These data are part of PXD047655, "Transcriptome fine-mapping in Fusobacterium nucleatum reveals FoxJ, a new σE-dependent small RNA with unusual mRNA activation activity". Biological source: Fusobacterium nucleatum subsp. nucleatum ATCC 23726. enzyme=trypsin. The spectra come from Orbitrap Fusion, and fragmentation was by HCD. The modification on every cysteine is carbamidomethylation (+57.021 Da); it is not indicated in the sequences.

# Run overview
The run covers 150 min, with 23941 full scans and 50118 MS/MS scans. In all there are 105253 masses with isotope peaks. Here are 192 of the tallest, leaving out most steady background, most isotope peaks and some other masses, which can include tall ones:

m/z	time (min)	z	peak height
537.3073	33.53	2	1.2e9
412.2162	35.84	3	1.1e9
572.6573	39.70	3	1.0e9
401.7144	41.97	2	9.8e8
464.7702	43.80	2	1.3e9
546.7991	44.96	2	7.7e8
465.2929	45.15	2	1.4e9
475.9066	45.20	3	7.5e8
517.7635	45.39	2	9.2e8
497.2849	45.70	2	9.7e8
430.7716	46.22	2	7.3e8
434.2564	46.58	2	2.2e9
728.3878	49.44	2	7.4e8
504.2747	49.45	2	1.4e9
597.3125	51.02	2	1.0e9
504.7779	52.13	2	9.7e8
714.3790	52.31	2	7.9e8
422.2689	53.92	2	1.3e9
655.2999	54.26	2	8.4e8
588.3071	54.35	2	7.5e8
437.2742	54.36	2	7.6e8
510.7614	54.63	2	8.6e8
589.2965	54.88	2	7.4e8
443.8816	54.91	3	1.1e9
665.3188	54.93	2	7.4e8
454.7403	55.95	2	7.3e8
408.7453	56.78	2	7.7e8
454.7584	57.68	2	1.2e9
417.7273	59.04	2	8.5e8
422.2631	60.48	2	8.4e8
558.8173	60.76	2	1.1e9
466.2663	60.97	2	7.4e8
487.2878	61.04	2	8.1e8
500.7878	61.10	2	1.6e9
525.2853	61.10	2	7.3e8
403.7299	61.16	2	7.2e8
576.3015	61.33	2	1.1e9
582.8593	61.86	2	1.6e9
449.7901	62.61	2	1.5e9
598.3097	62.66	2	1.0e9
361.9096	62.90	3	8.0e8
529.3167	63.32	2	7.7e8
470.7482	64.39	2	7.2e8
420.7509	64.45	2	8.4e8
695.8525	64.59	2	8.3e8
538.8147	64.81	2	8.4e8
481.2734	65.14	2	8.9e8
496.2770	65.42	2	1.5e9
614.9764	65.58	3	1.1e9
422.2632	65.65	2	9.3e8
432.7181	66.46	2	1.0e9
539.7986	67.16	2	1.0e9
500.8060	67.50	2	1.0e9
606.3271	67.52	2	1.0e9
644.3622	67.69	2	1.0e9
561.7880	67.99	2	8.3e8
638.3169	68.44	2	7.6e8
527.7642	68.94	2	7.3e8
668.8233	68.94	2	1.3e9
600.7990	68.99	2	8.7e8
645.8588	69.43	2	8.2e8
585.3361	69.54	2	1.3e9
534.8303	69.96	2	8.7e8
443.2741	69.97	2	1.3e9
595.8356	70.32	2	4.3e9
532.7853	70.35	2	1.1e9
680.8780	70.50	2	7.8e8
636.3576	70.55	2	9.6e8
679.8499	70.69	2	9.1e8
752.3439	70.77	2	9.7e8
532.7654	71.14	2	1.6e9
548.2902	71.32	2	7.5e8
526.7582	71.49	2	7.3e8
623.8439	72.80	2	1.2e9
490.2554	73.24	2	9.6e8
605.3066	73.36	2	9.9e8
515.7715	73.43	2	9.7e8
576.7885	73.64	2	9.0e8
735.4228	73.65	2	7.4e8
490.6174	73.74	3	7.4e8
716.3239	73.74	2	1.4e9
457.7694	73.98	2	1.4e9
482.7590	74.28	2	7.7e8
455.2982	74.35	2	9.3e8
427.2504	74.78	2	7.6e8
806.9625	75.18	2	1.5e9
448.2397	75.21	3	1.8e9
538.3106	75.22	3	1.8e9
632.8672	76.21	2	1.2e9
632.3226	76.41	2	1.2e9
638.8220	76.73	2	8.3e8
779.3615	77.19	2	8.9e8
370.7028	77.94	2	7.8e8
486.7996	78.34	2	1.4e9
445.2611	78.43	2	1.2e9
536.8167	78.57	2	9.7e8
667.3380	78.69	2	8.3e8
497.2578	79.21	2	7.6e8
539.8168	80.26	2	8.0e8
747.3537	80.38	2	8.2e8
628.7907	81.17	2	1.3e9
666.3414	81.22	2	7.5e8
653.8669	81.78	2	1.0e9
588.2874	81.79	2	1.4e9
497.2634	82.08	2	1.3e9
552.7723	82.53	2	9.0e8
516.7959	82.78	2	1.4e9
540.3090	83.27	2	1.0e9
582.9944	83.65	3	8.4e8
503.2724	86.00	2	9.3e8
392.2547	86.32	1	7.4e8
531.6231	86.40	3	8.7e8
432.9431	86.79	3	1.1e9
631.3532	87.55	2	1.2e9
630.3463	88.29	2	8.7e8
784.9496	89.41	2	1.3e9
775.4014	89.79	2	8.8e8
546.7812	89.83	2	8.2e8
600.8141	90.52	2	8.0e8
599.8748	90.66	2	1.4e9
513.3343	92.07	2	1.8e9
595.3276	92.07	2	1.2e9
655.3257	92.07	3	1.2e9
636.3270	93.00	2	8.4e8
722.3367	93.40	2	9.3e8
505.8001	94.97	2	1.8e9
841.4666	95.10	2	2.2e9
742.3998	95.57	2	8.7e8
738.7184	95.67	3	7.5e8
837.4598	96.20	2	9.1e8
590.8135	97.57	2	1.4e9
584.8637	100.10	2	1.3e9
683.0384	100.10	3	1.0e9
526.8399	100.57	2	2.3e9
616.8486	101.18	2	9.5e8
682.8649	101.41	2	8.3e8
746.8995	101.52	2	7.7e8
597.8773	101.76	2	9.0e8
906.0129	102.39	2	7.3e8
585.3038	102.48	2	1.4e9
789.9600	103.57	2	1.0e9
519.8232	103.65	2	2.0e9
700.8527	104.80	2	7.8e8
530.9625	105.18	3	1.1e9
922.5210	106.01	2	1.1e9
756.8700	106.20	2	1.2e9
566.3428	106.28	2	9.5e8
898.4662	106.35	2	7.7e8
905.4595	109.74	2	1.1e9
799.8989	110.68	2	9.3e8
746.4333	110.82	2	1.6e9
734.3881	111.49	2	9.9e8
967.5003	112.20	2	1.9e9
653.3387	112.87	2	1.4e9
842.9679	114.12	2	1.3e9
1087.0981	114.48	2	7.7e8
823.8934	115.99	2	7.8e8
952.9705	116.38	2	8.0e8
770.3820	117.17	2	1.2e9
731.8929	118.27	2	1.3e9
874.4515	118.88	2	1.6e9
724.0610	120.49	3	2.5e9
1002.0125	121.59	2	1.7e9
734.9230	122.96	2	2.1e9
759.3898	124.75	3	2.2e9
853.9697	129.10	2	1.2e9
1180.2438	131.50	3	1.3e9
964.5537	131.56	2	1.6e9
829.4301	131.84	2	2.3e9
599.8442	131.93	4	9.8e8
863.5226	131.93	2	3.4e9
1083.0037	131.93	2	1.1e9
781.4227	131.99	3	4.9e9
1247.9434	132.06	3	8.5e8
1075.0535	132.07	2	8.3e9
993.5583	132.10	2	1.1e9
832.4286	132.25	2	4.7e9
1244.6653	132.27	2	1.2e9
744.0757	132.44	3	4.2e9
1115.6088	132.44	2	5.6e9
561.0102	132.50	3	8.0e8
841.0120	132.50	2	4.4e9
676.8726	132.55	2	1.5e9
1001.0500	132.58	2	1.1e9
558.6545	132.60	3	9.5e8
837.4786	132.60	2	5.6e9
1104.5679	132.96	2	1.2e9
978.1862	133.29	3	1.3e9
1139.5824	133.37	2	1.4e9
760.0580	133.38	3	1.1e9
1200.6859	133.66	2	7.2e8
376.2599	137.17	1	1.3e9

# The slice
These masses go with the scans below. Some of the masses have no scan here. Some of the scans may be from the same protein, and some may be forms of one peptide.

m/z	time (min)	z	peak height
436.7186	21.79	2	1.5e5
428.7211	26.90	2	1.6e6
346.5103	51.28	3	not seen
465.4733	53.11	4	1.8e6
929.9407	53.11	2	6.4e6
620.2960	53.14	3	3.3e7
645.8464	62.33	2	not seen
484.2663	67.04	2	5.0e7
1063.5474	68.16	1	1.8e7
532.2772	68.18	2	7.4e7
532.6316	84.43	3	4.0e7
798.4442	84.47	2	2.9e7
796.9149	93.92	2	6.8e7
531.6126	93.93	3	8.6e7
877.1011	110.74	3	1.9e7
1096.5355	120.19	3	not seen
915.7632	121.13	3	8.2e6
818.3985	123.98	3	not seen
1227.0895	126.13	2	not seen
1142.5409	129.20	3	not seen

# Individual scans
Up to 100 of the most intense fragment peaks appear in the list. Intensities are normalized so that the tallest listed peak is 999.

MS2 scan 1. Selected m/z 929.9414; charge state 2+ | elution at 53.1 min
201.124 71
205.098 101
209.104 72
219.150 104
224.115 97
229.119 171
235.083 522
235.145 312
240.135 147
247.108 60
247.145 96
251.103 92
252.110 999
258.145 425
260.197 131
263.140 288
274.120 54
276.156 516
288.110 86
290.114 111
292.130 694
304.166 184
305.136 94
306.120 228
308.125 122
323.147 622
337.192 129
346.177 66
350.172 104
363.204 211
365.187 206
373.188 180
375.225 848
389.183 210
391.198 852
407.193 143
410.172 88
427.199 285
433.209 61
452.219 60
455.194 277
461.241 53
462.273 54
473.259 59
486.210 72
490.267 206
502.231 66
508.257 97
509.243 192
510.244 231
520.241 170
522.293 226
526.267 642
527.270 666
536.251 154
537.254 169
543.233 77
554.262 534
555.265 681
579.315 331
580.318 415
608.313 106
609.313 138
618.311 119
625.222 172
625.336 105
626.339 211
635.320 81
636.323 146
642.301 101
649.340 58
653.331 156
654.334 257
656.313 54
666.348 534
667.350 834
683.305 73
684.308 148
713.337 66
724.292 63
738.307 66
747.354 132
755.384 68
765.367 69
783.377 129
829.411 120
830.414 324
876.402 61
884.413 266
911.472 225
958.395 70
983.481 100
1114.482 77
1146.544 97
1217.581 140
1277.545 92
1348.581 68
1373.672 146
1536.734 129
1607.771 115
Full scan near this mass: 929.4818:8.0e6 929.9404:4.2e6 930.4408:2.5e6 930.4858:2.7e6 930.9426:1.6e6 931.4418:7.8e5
Candidate: NHAYGVAYVHENEDIK
Match confidence: near certain, 99%
Lower-ranked matches: -
Peak annotations: 260.197 [y2], 375.225 [y3], 618.311 [y5], 747.354 [y6], 884.413 [y7], 983.481 [y8], 1146.544 [y9], 1217.581 [y10], 1373.672 [y12], 1536.734 [y13], 1607.771 [y14], 252.110 [b2], 323.147 [b3], 486.210 [b4], 543.233 [b5], 642.301 [b6], 713.337 [b7], 876.402 [b8], 235.083 [b2-NH3], 305.136 [b3-H2O], 306.120 [b3-NH3], 224.115 [a2], 292.130 [int(AYG)], 391.198 [int(AYGV)]

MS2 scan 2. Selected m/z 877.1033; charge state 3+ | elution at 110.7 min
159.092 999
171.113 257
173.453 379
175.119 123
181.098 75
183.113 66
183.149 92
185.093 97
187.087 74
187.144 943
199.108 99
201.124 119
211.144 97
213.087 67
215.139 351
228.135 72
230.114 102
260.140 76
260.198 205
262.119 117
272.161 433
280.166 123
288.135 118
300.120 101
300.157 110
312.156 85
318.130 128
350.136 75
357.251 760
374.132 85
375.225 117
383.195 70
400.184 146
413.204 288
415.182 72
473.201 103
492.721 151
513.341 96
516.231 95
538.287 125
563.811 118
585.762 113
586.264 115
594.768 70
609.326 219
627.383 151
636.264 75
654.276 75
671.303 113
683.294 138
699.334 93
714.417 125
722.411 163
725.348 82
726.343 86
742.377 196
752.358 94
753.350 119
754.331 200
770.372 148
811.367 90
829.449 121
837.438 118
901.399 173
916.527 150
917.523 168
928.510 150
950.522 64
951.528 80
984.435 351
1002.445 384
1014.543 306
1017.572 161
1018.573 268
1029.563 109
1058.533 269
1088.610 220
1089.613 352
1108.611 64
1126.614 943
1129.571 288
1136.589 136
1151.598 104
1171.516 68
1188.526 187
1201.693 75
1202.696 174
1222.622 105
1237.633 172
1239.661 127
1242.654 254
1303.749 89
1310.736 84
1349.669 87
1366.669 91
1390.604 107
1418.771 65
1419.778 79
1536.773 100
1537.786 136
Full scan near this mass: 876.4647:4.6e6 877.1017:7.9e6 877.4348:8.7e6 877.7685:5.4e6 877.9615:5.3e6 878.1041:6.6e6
Candidate: WSHNSAAFTWMALPTVDSNGVPLK
Match confidence: near certain, 99%
Lower-ranked matches: -
Peak annotations: 260.198 [y2], 357.251 [y3], 513.341 [y5], 627.383 [y6], 714.417 [y7], 829.449 [y8], 928.510 [y9], 1029.563 [y10], 1126.614 [y11], 563.811 [y11^2+], 1310.736 [y13], 683.294 [b6], 754.331 [b7], 901.399 [b8], 1002.445 [b9], 1188.526 [b10], 594.768 [b10^2+], 1390.604 [b12], 1108.611 [y11-H2O], 984.435 [b9-H2O], 492.721 [b9-H2O^2+], 585.762 [b10-H2O^2+], 230.114 [int(SAA)], 374.132 [int(DSNG)], 413.204 [int(PTVD)], 159.092 [Imm-W], 586.264 [b10-H2O^2+ isotope]
Probably co-isolated: TIGLETGELDIAYDIK, 2+, precursor 875.96. Ions: 215.139 [b2], 272.161 [b3], 375.225 [y3], 538.287 [y4], 609.326 [y5], 722.411 [y6], 837.438 [y7], 950.522 [y8], 1136.589 [y10], 1237.633 [y11]

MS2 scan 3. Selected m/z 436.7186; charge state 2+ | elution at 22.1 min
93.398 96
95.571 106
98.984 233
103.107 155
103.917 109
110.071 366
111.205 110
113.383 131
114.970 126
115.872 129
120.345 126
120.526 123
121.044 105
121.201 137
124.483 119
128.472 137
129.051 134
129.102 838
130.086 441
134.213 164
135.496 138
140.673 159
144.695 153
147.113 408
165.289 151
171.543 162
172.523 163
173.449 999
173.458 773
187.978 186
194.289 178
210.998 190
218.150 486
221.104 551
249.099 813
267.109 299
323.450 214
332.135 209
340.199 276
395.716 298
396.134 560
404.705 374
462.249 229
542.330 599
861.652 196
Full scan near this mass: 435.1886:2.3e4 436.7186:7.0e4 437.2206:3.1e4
Candidate: EHM[Oxidation]LQAK
Match confidence: very likely, 90%
Lower-ranked matches: -
Peak annotations: 147.113 [y1], 218.150 [y2], 267.109 [b2], 129.102 [y1-H2O], 130.086 [y1-NH3], 542.330 [y5-CH4SO], 249.099 [b2-H2O], 396.134 [b3-H2O], 110.071 [Imm-H]

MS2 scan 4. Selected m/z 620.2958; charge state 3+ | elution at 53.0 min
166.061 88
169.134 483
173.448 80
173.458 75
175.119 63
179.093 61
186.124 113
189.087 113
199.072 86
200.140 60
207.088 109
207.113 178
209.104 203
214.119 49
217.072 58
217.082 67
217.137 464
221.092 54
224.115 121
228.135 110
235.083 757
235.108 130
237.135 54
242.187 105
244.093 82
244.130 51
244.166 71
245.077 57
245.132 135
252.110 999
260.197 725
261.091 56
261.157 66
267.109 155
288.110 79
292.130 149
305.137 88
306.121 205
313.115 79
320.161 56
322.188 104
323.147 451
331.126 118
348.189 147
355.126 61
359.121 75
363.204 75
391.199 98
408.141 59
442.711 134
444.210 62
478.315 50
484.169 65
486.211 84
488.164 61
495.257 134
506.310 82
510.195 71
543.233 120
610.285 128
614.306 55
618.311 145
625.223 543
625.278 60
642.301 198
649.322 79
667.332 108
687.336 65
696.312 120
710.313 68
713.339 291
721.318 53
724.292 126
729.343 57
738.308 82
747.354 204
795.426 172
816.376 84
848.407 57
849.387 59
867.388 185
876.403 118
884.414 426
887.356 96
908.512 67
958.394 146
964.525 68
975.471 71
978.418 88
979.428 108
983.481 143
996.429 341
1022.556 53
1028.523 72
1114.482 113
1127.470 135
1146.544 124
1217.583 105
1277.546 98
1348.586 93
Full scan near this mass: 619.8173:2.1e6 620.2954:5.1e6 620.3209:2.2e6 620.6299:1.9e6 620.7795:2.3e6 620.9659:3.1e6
The same neutral mass as scan 1, at another charge and at about the same time. The peaks in common include that scan's b8, y2, y5, y6, y7, y8, y9 and y10.
Candidate: NHAYGVAYVHENEDIK
Match confidence: near certain, 99%
Lower-ranked matches: -
Peak annotations: 260.197 [y2], 618.311 [y5], 747.354 [y6], 884.414 [y7], 442.711 [y7^2+], 983.481 [y8], 1146.544 [y9], 1217.583 [y10], 687.336 [y12^2+], 252.110 [b2], 323.147 [b3], 486.211 [b4], 543.233 [b5], 642.301 [b6], 713.339 [b7], 876.403 [b8], 975.471 [b9], 242.187 [y2-H2O], 729.343 [y6-H2O], 867.388 [y7-NH3], 235.083 [b2-NH3], 305.137 [b3-H2O], 306.121 [b3-NH3], 625.278 [b6-NH3], 696.312 [b7-NH3], 224.115 [a2], 614.306 [a6], 848.407 [a8], 207.113 [int(AY-CO)], 209.104 [int(HA)], 217.082 [int(ED-CO)], 221.092 [int(YG)], 228.135 [int(GVA)], 235.108 [int(AY)], 237.135 [int(VH)], 244.093 [int(EN)], 245.077 [int(ED)], 267.109 [int(HE)], 292.130 [int(AYG)], 320.161 [int(YGV)], 359.121 [int(NED)], 391.199 [int(AYGV)], 488.164 [int(ENED)], 510.195 [int(HENE)]

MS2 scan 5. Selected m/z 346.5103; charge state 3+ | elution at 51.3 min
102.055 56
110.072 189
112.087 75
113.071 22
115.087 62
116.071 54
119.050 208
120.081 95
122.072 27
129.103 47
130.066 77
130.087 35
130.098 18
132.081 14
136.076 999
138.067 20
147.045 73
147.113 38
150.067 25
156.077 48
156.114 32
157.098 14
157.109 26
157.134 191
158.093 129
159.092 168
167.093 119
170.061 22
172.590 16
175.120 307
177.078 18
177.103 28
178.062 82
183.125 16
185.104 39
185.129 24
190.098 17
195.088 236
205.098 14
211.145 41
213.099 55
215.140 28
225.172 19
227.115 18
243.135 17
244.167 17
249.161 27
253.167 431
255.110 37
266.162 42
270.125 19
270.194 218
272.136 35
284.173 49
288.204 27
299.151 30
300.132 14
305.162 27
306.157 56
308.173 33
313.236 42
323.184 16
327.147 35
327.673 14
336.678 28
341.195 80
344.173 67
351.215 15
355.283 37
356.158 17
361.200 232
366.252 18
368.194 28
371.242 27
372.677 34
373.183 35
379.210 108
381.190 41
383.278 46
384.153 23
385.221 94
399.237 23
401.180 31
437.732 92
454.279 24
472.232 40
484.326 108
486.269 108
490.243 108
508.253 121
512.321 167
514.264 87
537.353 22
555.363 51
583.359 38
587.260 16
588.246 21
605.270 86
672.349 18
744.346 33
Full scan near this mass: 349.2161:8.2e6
Candidate: YLRDEWR
Match confidence: near certain, 99%
Lower-ranked matches: -
Peak annotations: 175.120 [y1], 361.200 [y2], 490.243 [y3], 605.270 [y4], 381.190 [y5^2+], 437.732 [y6^2+], 157.109 [y1-H2O], 158.093 [y1-NH3], 344.173 [y2-NH3], 172.590 [y2-NH3^2+], 472.232 [y3-H2O], 587.260 [y4-H2O], 588.246 [y4-NH3], 744.346 [y5-NH3], 372.677 [y5-NH3^2+], 249.161 [a2], 385.221 [int(LRD)], 401.180 [int(RDE)], 514.264 [int(LRDE)], 102.055 [Imm-E], 112.087 [Imm-R-NH3], 136.076 [Imm-Y], 159.092 [Imm-W]

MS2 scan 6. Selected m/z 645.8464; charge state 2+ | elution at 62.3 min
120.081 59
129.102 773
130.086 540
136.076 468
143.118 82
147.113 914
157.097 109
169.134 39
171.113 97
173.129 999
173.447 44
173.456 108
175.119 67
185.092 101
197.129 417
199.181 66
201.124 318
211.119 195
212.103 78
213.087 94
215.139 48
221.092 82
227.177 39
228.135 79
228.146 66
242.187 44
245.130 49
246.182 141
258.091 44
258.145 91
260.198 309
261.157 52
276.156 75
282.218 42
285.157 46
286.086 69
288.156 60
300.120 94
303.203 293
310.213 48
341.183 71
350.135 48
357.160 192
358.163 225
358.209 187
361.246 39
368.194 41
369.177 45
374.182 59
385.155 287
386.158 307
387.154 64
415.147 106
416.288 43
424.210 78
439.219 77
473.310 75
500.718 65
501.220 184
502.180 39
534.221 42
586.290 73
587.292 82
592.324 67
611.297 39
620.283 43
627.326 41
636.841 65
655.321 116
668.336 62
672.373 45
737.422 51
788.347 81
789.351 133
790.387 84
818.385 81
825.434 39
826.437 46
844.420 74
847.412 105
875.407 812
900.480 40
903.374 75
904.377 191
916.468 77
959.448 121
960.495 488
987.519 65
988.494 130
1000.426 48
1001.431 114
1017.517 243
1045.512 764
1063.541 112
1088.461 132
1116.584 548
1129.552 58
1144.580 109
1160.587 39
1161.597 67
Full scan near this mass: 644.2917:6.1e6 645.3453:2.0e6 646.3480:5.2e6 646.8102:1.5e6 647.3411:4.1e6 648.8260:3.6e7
Candidate: ARYYTYGIGVK
Match confidence: near certain, 99%
Lower-ranked matches: -
Peak annotations: 147.113 [y1], 246.182 [y2], 303.203 [y3], 416.288 [y4], 473.310 [y5], 737.422 [y7], 900.480 [y8], 1063.541 [y9], 228.146 [b2], 655.321 [b5], 818.385 [b6], 875.407 [b7], 988.494 [b8], 1045.512 [b9], 1144.580 [b10], 129.102 [y1-H2O], 130.086 [y1-NH3], 211.119 [b2-NH3], 374.182 [b3-NH3], 627.326 [a5], 790.387 [a6], 847.412 [a7], 960.495 [a8], 1017.517 [a9], 1116.584 [a10], 636.841 [p-H2O^2+], 228.135 [int(GIG)], 136.076 [Imm-Y]

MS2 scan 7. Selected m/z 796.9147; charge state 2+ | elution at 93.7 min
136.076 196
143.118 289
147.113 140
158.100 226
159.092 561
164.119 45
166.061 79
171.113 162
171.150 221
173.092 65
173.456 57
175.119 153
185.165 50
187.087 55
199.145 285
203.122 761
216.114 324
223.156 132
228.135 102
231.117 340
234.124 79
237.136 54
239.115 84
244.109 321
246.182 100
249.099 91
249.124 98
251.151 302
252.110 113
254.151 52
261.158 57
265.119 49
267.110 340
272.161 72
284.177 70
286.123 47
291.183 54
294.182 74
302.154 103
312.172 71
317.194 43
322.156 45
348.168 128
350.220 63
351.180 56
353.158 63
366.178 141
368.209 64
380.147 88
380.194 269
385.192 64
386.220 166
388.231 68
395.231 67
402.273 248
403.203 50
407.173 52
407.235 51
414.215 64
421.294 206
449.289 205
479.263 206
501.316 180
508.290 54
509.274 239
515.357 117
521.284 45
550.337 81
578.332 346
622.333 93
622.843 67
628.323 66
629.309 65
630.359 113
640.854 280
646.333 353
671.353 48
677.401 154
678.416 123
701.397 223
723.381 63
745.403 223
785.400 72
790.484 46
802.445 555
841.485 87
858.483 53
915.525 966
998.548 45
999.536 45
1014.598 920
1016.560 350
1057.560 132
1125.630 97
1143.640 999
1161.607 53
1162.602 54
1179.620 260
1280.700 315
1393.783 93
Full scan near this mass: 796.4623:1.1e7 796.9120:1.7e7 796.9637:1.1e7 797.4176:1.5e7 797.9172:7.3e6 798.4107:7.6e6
Candidate: GIGWYTGIVHNTFK
Match confidence: near certain, 99%
Lower-ranked matches: -
Peak annotations: 147.113 [y1], 294.182 [y2], 395.231 [y3], 509.274 [y4], 646.333 [y5], 745.403 [y6], 858.483 [y7], 1016.560 [y9], 1179.620 [y10], 171.113 [b2], 228.135 [b3], 414.215 [b4], 628.323 [y5-H2O], 629.309 [y5-NH3], 998.548 [y9-H2O], 999.536 [y9-NH3], 1161.607 [y10-H2O], 1162.602 [y10-NH3], 143.118 [a2], 386.220 [a4], 254.151 [int(TGI-H2O)], 272.161 [int(TGI)], 350.220 [int(IVH)], 351.180 [int(VHN)], 353.158 [int(HNT)], 407.173 [int(GWY)], 136.076 [Imm-Y], 159.092 [Imm-W]
Probably co-isolated: VVLHEVLTAELAAAR, 2+, precursor 796.46. Ions: 175.119 [y1], 199.145 [b2], 317.194 [y3], 388.231 [y4], 449.289 [b4], 501.316 [y5], 578.332 [b5], 630.359 [y6], 677.401 [b6], 701.397 [y7], 790.484 [b7], 802.445 [y8], 915.525 [y9], 1014.598 [y10], 1143.640 [y11], 1280.700 [y12], 1393.783 [y13]

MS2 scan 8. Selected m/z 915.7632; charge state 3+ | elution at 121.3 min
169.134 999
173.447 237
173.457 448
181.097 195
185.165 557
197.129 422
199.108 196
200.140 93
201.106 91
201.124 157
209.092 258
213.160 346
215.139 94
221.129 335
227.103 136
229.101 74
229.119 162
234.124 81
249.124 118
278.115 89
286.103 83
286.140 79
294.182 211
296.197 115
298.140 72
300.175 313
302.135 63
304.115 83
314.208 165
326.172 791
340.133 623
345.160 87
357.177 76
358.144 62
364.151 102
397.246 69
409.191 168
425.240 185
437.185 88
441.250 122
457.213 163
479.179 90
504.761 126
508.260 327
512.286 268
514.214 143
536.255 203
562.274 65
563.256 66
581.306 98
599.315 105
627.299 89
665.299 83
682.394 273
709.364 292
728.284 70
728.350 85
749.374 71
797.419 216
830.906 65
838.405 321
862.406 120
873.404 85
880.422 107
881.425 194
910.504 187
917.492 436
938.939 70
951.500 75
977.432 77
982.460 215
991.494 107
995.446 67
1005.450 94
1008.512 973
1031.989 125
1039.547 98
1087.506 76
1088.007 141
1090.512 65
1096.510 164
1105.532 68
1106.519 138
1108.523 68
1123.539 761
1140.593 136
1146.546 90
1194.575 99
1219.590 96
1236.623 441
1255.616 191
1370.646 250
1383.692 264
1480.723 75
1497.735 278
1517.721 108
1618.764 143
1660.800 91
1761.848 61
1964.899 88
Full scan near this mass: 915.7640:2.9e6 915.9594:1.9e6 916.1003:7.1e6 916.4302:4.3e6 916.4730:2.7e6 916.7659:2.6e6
Candidate: EPMPVEVSDTYNFLDGLEQRYDK
Match confidence: near certain, 99%
Lower-ranked matches: -
Peak annotations: 581.306 [y4], 709.364 [y5], 838.405 [y6], 1008.512 [y8], 504.761 [y8^2+], 1123.539 [y9], 562.274 [y9^2+], 1236.623 [y10], 1383.692 [y11], 1497.735 [y12], 749.374 [y12^2+], 1660.800 [y13], 830.906 [y13^2+], 1761.848 [y14], 881.425 [y14^2+], 938.939 [y15^2+], 982.460 [y16^2+], 1031.989 [y17^2+], 1096.510 [y18^2+], 1194.575 [y20^2+], 227.103 [b2], 358.144 [b3], 991.494 [y8-NH3], 1105.532 [y9-H2O], 1106.519 [y9-NH3], 1219.590 [y10-NH3], 1087.506 [y18-H2O^2+], 1088.007 [y18-NH3^2+], 209.092 [b2-H2O], 340.133 [b3-H2O], 437.185 [b4-H2O], 536.255 [b5-H2O], 665.299 [b6-H2O], 199.108 [a2], 286.103 [int(SDT-H2O)], 286.140 [int(LDG)], 302.135 [int(VSD)], 304.115 [int(SDT)], 326.172 [int(PVE)], 425.240 [int(PVEV)], 457.213 [int(MPVE)], 563.256 [int(QRYD)], 627.299 [int(PVEVSD)]

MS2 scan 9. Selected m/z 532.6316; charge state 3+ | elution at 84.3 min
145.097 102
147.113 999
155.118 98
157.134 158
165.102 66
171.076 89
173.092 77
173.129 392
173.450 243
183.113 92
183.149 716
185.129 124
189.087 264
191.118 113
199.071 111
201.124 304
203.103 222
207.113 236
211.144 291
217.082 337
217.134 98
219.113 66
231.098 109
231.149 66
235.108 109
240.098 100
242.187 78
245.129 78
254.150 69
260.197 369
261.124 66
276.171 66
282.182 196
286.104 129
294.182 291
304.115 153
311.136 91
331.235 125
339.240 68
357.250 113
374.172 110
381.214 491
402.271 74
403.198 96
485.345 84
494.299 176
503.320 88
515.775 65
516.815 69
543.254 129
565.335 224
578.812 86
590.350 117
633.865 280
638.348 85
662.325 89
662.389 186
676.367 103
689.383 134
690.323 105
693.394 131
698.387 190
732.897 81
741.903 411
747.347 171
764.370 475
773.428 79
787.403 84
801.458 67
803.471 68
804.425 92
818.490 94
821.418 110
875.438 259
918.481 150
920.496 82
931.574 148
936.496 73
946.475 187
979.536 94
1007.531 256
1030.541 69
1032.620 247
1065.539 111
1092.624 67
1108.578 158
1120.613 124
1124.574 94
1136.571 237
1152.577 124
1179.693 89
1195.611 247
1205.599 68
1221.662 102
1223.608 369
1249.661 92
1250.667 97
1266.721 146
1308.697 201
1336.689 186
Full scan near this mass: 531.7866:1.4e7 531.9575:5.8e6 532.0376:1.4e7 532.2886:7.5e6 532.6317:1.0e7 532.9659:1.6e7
Candidate: LSESFTLRPYAALK
Match confidence: near certain, 99%
Lower-ranked matches: -
Peak annotations: 147.113 [y1], 260.197 [y2], 331.235 [y3], 402.271 [y4], 565.335 [y5], 662.389 [y6], 818.490 [y7], 931.574 [y8], 1032.620 [y9], 516.815 [y9^2+], 1179.693 [y10], 590.350 [y10^2+], 1266.721 [y11], 633.865 [y11^2+], 698.387 [y12^2+], 741.903 [y13^2+], 201.124 [b2], 1336.689 [b12], 242.187 [y2-H2O], 801.458 [y7-NH3], 689.383 [y12-H2O^2+], 732.897 [y13-H2O^2+], 183.113 [b2-H2O], 173.129 [a2], 1308.697 [a12], 286.104 [int(SES-H2O)], 304.115 [int(SES)], 403.198 [int(PYAA)]
Probably co-isolated: EREQFGKPIAFQQAISFK, 4+, precursor 531.79. Ions: 294.182 [y2], 381.214 [y3], 494.299 [y4], 543.254 [b4], 690.323 [b5], 693.394 [y6], 747.347 [b6], 875.438 [b7]

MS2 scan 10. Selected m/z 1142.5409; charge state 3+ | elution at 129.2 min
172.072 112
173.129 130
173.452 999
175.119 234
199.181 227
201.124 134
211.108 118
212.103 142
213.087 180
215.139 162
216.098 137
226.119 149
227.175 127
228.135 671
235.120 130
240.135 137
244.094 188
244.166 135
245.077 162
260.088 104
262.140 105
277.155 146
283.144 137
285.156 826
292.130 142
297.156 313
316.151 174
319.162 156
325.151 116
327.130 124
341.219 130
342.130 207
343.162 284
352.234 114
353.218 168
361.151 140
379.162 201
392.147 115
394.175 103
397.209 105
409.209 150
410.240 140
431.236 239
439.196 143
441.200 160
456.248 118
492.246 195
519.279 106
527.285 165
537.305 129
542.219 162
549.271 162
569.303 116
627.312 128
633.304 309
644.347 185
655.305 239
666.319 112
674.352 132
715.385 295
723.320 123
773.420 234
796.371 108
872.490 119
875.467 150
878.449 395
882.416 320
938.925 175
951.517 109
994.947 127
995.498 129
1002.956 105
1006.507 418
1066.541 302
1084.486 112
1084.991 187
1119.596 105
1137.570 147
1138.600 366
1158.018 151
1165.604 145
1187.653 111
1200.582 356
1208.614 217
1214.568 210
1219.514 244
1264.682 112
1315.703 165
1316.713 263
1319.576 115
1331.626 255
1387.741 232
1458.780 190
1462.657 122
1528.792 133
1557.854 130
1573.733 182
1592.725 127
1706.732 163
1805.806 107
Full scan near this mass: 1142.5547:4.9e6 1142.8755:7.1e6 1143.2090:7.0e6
Candidate: LNGIGNNESVLFYQAVDEMMGHQYANVQQR
Match confidence: near certain, 99%
Lower-ranked matches: -
Peak annotations: 175.119 [y1], 431.236 [y3], 644.347 [y5], 715.385 [y6], 878.449 [y7], 1006.507 [y8], 1200.582 [y10], 1331.626 [y11], 666.319 [y11^2+], 1462.657 [y12], 1706.732 [y14], 1805.806 [y15], 938.925 [y16^2+], 1002.956 [y17^2+], 1084.486 [y18^2+], 1158.018 [y19^2+], 1214.568 [y20^2+], 228.135 [b2], 285.156 [b3], 569.303 [b6], 723.320 [y12-NH3^2+], 211.108 [b2-NH3], 316.151 [int(ESV)], 439.196 [int(FYQ)], 1084.991 [y18^2+ isotope]

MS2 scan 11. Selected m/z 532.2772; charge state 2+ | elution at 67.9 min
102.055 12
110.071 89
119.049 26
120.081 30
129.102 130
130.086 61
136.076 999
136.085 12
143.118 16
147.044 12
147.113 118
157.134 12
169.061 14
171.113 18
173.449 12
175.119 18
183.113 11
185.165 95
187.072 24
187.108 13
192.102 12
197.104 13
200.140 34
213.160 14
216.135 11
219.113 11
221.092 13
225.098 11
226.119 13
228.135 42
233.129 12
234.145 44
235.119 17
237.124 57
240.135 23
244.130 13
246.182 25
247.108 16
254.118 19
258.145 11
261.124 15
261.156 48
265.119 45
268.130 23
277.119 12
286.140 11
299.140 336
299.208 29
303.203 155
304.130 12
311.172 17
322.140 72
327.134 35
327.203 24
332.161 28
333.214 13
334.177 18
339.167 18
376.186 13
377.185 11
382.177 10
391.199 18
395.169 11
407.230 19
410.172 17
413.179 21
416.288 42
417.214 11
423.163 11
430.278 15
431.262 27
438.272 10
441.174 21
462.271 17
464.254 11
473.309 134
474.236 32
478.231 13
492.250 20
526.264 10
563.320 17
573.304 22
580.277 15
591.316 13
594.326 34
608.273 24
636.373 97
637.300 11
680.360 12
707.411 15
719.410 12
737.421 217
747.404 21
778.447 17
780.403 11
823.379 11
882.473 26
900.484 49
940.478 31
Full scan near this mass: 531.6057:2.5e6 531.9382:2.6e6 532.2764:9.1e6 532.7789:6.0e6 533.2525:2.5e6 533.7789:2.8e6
Against scan 6, the neutral mass is about 227.14 Da lighter. Shared peaks include scan 6's y1, y2, y3, y4, y5, y7 and y8.
Candidate: YYTYGIGVK
Match confidence: near certain, 99%
Lower-ranked matches: -
Peak annotations: 147.113 [y1], 246.182 [y2], 303.203 [y3], 416.288 [y4], 473.309 [y5], 636.373 [y6], 737.421 [y7], 900.484 [y8], 327.134 [b2], 129.102 [y1-H2O], 130.086 [y1-NH3], 719.410 [y7-H2O], 882.473 [y8-H2O], 410.172 [b3-H2O], 299.140 [a2], 143.118 [int(GI-CO)], 171.113 [int(GI)], 221.092 [int(YG)], 228.135 [int(GIG)], 237.124 [int(YT-CO)], 247.108 [int(YT-H2O)], 265.119 [int(YT)], 304.130 [int(TYG-H2O)], 322.140 [int(TYG)], 327.203 [int(GIGV)], 334.177 [int(YGI)], 391.199 [int(YGIG)], 136.076 [Imm-Y]
Probably co-isolated: EGVALYGINK, 2+, precursor 532.29. Ions: 187.072 [b2], 261.156 [y2], 286.140 [b3], 431.262 [y4], 594.326 [y5], 707.411 [y6], 778.447 [y7]

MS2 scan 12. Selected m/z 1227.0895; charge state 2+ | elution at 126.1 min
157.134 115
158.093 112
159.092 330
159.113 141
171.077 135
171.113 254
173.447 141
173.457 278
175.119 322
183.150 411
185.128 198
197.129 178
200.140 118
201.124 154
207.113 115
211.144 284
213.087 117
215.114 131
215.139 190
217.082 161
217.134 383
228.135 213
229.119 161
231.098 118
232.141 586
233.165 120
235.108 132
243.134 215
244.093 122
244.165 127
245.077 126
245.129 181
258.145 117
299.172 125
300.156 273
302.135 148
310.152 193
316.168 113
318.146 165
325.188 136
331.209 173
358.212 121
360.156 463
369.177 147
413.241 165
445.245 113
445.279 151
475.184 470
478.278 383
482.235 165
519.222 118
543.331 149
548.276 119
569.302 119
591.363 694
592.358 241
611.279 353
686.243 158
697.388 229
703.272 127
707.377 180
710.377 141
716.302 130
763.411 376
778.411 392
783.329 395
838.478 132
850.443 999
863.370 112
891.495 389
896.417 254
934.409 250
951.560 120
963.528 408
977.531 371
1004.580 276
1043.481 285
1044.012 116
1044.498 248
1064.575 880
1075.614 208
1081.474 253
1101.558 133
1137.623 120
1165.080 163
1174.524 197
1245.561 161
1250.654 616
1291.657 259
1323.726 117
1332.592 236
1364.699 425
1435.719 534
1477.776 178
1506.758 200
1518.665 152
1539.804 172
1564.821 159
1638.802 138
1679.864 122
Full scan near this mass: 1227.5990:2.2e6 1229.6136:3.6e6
Candidate: SVPFDDNNSLNWTISGDIFVGR
Match confidence: near certain, 99%
Lower-ranked matches: -
Peak annotations: 175.119 [y1], 232.141 [y2], 331.209 [y3], 478.278 [y4], 591.363 [y5], 763.411 [y7], 850.443 [y8], 963.528 [y9], 1064.575 [y10], 1250.654 [y11], 1364.699 [y12], 1477.776 [y13], 1564.821 [y14], 158.093 [y1-NH3], 215.114 [y2-NH3], 159.113 [a2], 258.145 [int(ISG)], 360.156 [int(PFD)], 475.184 [int(PFDD)], 703.272 [int(PFDDNN)], 159.092 [Imm-W]

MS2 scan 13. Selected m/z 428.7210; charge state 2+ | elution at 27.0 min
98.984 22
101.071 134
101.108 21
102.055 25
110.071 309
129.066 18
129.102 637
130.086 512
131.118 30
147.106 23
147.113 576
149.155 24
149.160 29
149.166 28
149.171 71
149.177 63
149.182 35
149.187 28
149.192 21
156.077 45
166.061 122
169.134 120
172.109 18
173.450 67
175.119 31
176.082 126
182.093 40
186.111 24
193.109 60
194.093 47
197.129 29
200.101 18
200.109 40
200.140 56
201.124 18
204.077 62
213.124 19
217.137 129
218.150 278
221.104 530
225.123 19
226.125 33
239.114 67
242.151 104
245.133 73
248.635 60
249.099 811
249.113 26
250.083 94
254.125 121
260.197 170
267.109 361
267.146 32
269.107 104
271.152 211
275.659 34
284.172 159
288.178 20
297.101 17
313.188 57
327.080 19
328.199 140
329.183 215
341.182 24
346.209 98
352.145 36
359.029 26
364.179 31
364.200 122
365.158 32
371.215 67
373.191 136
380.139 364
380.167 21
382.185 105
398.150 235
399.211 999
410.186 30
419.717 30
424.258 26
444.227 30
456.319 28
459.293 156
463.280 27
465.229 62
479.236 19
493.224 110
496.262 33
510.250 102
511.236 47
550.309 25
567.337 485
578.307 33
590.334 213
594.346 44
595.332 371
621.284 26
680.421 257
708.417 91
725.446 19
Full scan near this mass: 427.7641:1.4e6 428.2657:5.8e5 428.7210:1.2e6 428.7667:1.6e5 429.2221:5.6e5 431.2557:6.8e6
Compared with scan 3, the neutral mass is about 16.00 Da lighter. Shared peaks include that scan's b2, y1 and y2.
Candidate: EHMLQAK
Match confidence: near certain, 99%
Lower-ranked matches: -
Peak annotations: 147.113 [y1], 218.150 [y2], 346.209 [y3], 459.293 [y4], 590.334 [y5], 364.200 [y6^2+], 267.109 [b2], 398.150 [b3], 511.236 [b4], 129.102 [y1-H2O], 130.086 [y1-NH3], 200.140 [y2-H2O], 201.124 [y2-NH3], 328.199 [y3-H2O], 329.183 [y3-NH3], 249.099 [b2-H2O], 380.139 [b3-H2O], 493.224 [b4-H2O], 621.284 [b5-H2O], 102.055 [a1], 239.114 [a2], 419.717 [p-H2O^2+], 313.188 [int(LQA)], 373.191 [int(MLQ)], 444.227 [int(MLQA)], 510.250 [int(HMLQ)], 101.071 [Imm-Q], 101.108 [Imm-K], 110.071 [Imm-H]
Probably co-isolated: NRQPVLK, 2+, precursor 427.76. Ions: 260.197 [y2], 271.152 [b2], 399.211 [b3], 456.319 [y4], 496.262 [b4], 595.332 [b5], 708.417 [b6]

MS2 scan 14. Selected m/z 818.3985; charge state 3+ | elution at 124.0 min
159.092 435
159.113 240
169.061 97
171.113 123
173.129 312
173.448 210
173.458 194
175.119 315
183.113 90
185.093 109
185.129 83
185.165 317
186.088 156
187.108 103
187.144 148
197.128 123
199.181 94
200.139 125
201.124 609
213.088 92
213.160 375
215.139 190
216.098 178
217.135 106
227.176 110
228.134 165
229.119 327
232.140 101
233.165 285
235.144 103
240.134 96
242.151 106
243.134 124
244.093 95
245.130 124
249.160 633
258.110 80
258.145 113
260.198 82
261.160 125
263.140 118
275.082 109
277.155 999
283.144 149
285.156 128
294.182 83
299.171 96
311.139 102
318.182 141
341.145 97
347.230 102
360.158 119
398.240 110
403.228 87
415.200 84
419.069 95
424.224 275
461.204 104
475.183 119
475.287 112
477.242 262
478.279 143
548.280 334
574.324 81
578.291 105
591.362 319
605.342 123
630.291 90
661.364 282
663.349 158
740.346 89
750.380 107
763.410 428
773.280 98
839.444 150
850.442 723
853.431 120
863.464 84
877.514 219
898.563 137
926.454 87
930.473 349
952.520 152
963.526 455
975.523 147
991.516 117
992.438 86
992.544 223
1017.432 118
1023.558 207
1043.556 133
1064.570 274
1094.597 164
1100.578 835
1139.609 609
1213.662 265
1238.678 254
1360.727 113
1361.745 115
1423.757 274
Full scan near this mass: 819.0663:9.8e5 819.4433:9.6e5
Same neutral mass as scan 12, at another charge, but 2 min earlier. The peaks in common include scan 12's y1, y2, y4, y5, y7, y8, y9 and y10.
Candidate: SVPFDDNNSLNWTISGDIFVGR
Match confidence: very likely, 90%
Lower-ranked matches: -
Peak annotations: 175.119 [y1], 232.140 [y2], 478.279 [y4], 591.362 [y5], 763.410 [y7], 850.442 [y8], 963.526 [y9], 1064.570 [y10], 187.108 [b2], 159.113 [a2], 159.092 [Imm-W]

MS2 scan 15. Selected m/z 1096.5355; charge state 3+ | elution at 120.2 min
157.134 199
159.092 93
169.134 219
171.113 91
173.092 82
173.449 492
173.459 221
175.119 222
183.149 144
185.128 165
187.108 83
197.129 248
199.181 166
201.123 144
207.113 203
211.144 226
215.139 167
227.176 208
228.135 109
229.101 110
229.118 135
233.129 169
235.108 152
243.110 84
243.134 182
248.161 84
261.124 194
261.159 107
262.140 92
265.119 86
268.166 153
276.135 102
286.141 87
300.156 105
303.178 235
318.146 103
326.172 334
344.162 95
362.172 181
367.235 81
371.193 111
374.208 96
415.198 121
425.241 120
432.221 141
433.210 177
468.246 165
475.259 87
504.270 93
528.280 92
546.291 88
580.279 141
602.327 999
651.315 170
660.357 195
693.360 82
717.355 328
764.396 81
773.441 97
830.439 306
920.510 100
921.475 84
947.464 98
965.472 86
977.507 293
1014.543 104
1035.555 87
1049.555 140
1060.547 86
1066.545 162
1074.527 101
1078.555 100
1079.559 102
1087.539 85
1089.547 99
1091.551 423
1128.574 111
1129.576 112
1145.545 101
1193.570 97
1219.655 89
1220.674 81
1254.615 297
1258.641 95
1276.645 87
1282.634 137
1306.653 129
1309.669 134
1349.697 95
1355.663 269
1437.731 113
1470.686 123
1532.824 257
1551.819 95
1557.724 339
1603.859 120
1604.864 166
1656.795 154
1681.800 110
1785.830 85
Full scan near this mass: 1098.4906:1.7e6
Candidate: IPYTAFAGKEPMPVEVSDTYNFLDGLEQR
Match confidence: near certain, 99%
Lower-ranked matches: -
Peak annotations: 175.119 [y1], 303.178 [y2], 432.221 [y3], 602.327 [y5], 717.355 [y6], 830.439 [y7], 977.507 [y8], 1091.551 [y9], 1254.615 [y10], 1355.663 [y11], 1470.686 [y12], 1557.724 [y13], 1656.795 [y14], 1785.830 [y15], 211.144 [b2], 374.208 [b3], 475.259 [b4], 546.291 [b5], 693.360 [b6], 764.396 [b7], 1078.555 [b10], 1306.653 [b12], 415.198 [y3-NH3], 1074.527 [y9-NH3], 528.280 [b5-H2O], 1060.547 [b10-H2O], 183.149 [a2], 276.135 [int(FAG)], 286.141 [int(LDG)], 300.156 [int(GLE)], 326.172 [int(PVE)], 344.162 [int(PYT-H2O)], 362.172 [int(PYT)], 371.193 [int(LEQ)], 425.241 [int(PVEV)], 433.210 [int(PYTA)], 580.279 [int(PYTAF)], 651.315 [int(PYTAFA)], 1079.559 [b10 isotope]

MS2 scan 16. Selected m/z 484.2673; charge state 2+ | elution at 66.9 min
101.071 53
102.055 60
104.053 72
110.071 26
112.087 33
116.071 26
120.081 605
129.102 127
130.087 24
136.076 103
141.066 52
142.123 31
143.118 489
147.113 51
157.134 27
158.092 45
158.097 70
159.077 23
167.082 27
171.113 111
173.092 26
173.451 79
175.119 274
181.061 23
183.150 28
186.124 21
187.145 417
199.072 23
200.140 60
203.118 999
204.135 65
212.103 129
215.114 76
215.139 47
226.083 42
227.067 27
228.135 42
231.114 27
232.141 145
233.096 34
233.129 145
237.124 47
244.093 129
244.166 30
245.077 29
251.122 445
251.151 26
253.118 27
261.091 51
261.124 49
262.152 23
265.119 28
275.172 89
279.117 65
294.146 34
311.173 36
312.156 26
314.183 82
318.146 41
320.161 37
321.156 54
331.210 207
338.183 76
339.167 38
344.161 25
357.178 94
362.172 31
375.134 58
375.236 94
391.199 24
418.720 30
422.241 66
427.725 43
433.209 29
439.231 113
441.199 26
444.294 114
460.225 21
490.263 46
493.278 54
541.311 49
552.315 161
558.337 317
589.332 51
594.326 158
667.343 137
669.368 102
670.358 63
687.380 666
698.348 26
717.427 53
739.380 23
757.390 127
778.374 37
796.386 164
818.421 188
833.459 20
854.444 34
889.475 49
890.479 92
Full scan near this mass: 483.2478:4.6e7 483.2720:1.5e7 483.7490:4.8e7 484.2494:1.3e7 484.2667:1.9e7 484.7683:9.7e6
Candidate: IPYTAFAGK
Match confidence: near certain, 99%
Lower-ranked matches: -
Peak annotations: 147.113 [y1], 204.135 [y2], 275.172 [y3], 422.241 [y4], 493.278 [y5], 594.326 [y6], 757.390 [y7], 854.444 [y8], 427.725 [y8^2+], 129.102 [y1-H2O], 130.087 [y1-NH3], 186.124 [y2-H2O], 739.380 [y7-H2O], 418.720 [y8-H2O^2+], 183.150 [a2], 120.081 [Imm-F], 136.076 [Imm-Y]

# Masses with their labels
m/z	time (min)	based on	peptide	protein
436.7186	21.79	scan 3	EHM[Oxidation]LQAK	Autotransporter domain-containing protein (A0ABM6TPN3)
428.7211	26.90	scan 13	EHMLQAK	Autotransporter domain-containing protein (A0ABM6TPN3)
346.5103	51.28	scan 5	YLRDEWR	Autotransporter domain-containing protein (A0ABM6TPN3)
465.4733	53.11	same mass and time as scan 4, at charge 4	NHAYGVAYVHENEDIK	Autotransporter domain-containing protein (A0ABM6TPN3)
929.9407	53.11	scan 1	NHAYGVAYVHENEDIK	Autotransporter domain-containing protein (A0ABM6TPN3)
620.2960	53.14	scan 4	NHAYGVAYVHENEDIK	Autotransporter domain-containing protein (A0ABM6TPN3)
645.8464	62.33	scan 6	ARYYTYGIGVK	Autotransporter domain-containing protein (A0ABM6TPN3)
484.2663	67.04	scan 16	IPYTAFAGK	Autotransporter domain-containing protein (A0ABM6TPN3)
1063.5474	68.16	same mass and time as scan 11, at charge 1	YYTYGIGVK	Autotransporter domain-containing protein (A0ABM6TPN3)
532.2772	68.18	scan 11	YYTYGIGVK	Autotransporter domain-containing protein (A0ABM6TPN3)
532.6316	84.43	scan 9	LSESFTLRPYAALK	Autotransporter domain-containing protein (A0ABM6TPN3)
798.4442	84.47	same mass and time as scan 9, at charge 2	LSESFTLRPYAALK	Autotransporter domain-containing protein (A0ABM6TPN3)
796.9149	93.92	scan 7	GIGWYTGIVHNTFK	Autotransporter domain-containing protein (A0ABM6TPN3)
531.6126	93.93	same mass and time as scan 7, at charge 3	GIGWYTGIVHNTFK	Autotransporter domain-containing protein (A0ABM6TPN3)
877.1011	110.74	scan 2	WSHNSAAFTWMALPTVDSNGVPLK	Autotransporter domain-containing protein (A0ABM6TPN3)
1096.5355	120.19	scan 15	IPYTAFAGKEPMPVEVSDTYNFLDGLEQR	Autotransporter domain-containing protein (A0ABM6TPN3)
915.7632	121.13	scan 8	EPMPVEVSDTYNFLDGLEQRYDK	Autotransporter domain-containing protein (A0ABM6TPN3)
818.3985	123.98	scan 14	SVPFDDNNSLNWTISGDIFVGR	Autotransporter domain-containing protein (A0ABM6TPN3)
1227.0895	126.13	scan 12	SVPFDDNNSLNWTISGDIFVGR	Autotransporter domain-containing protein (A0ABM6TPN3)
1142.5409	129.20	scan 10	LNGIGNNESVLFYQAVDEMMGHQYANVQQR	Autotransporter domain-containing protein (A0ABM6TPN3)

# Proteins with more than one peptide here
- Scans 1, 2, 3, 4, 5, 6, 7, 8, 9, 10, 11, 12, 13, 14, 15 and 16: 13 peptides of Autotransporter domain-containing protein (C7Y58_04335, A0ABM6TPN3). These scans cover residues 1698-1721, 1727-1758, 1772-1801, 1815-1821, 1851-1866, 1870-1883, 1892-1898, 1904-1925, 1943-1953 and 1962-1975 of its 2105 residues.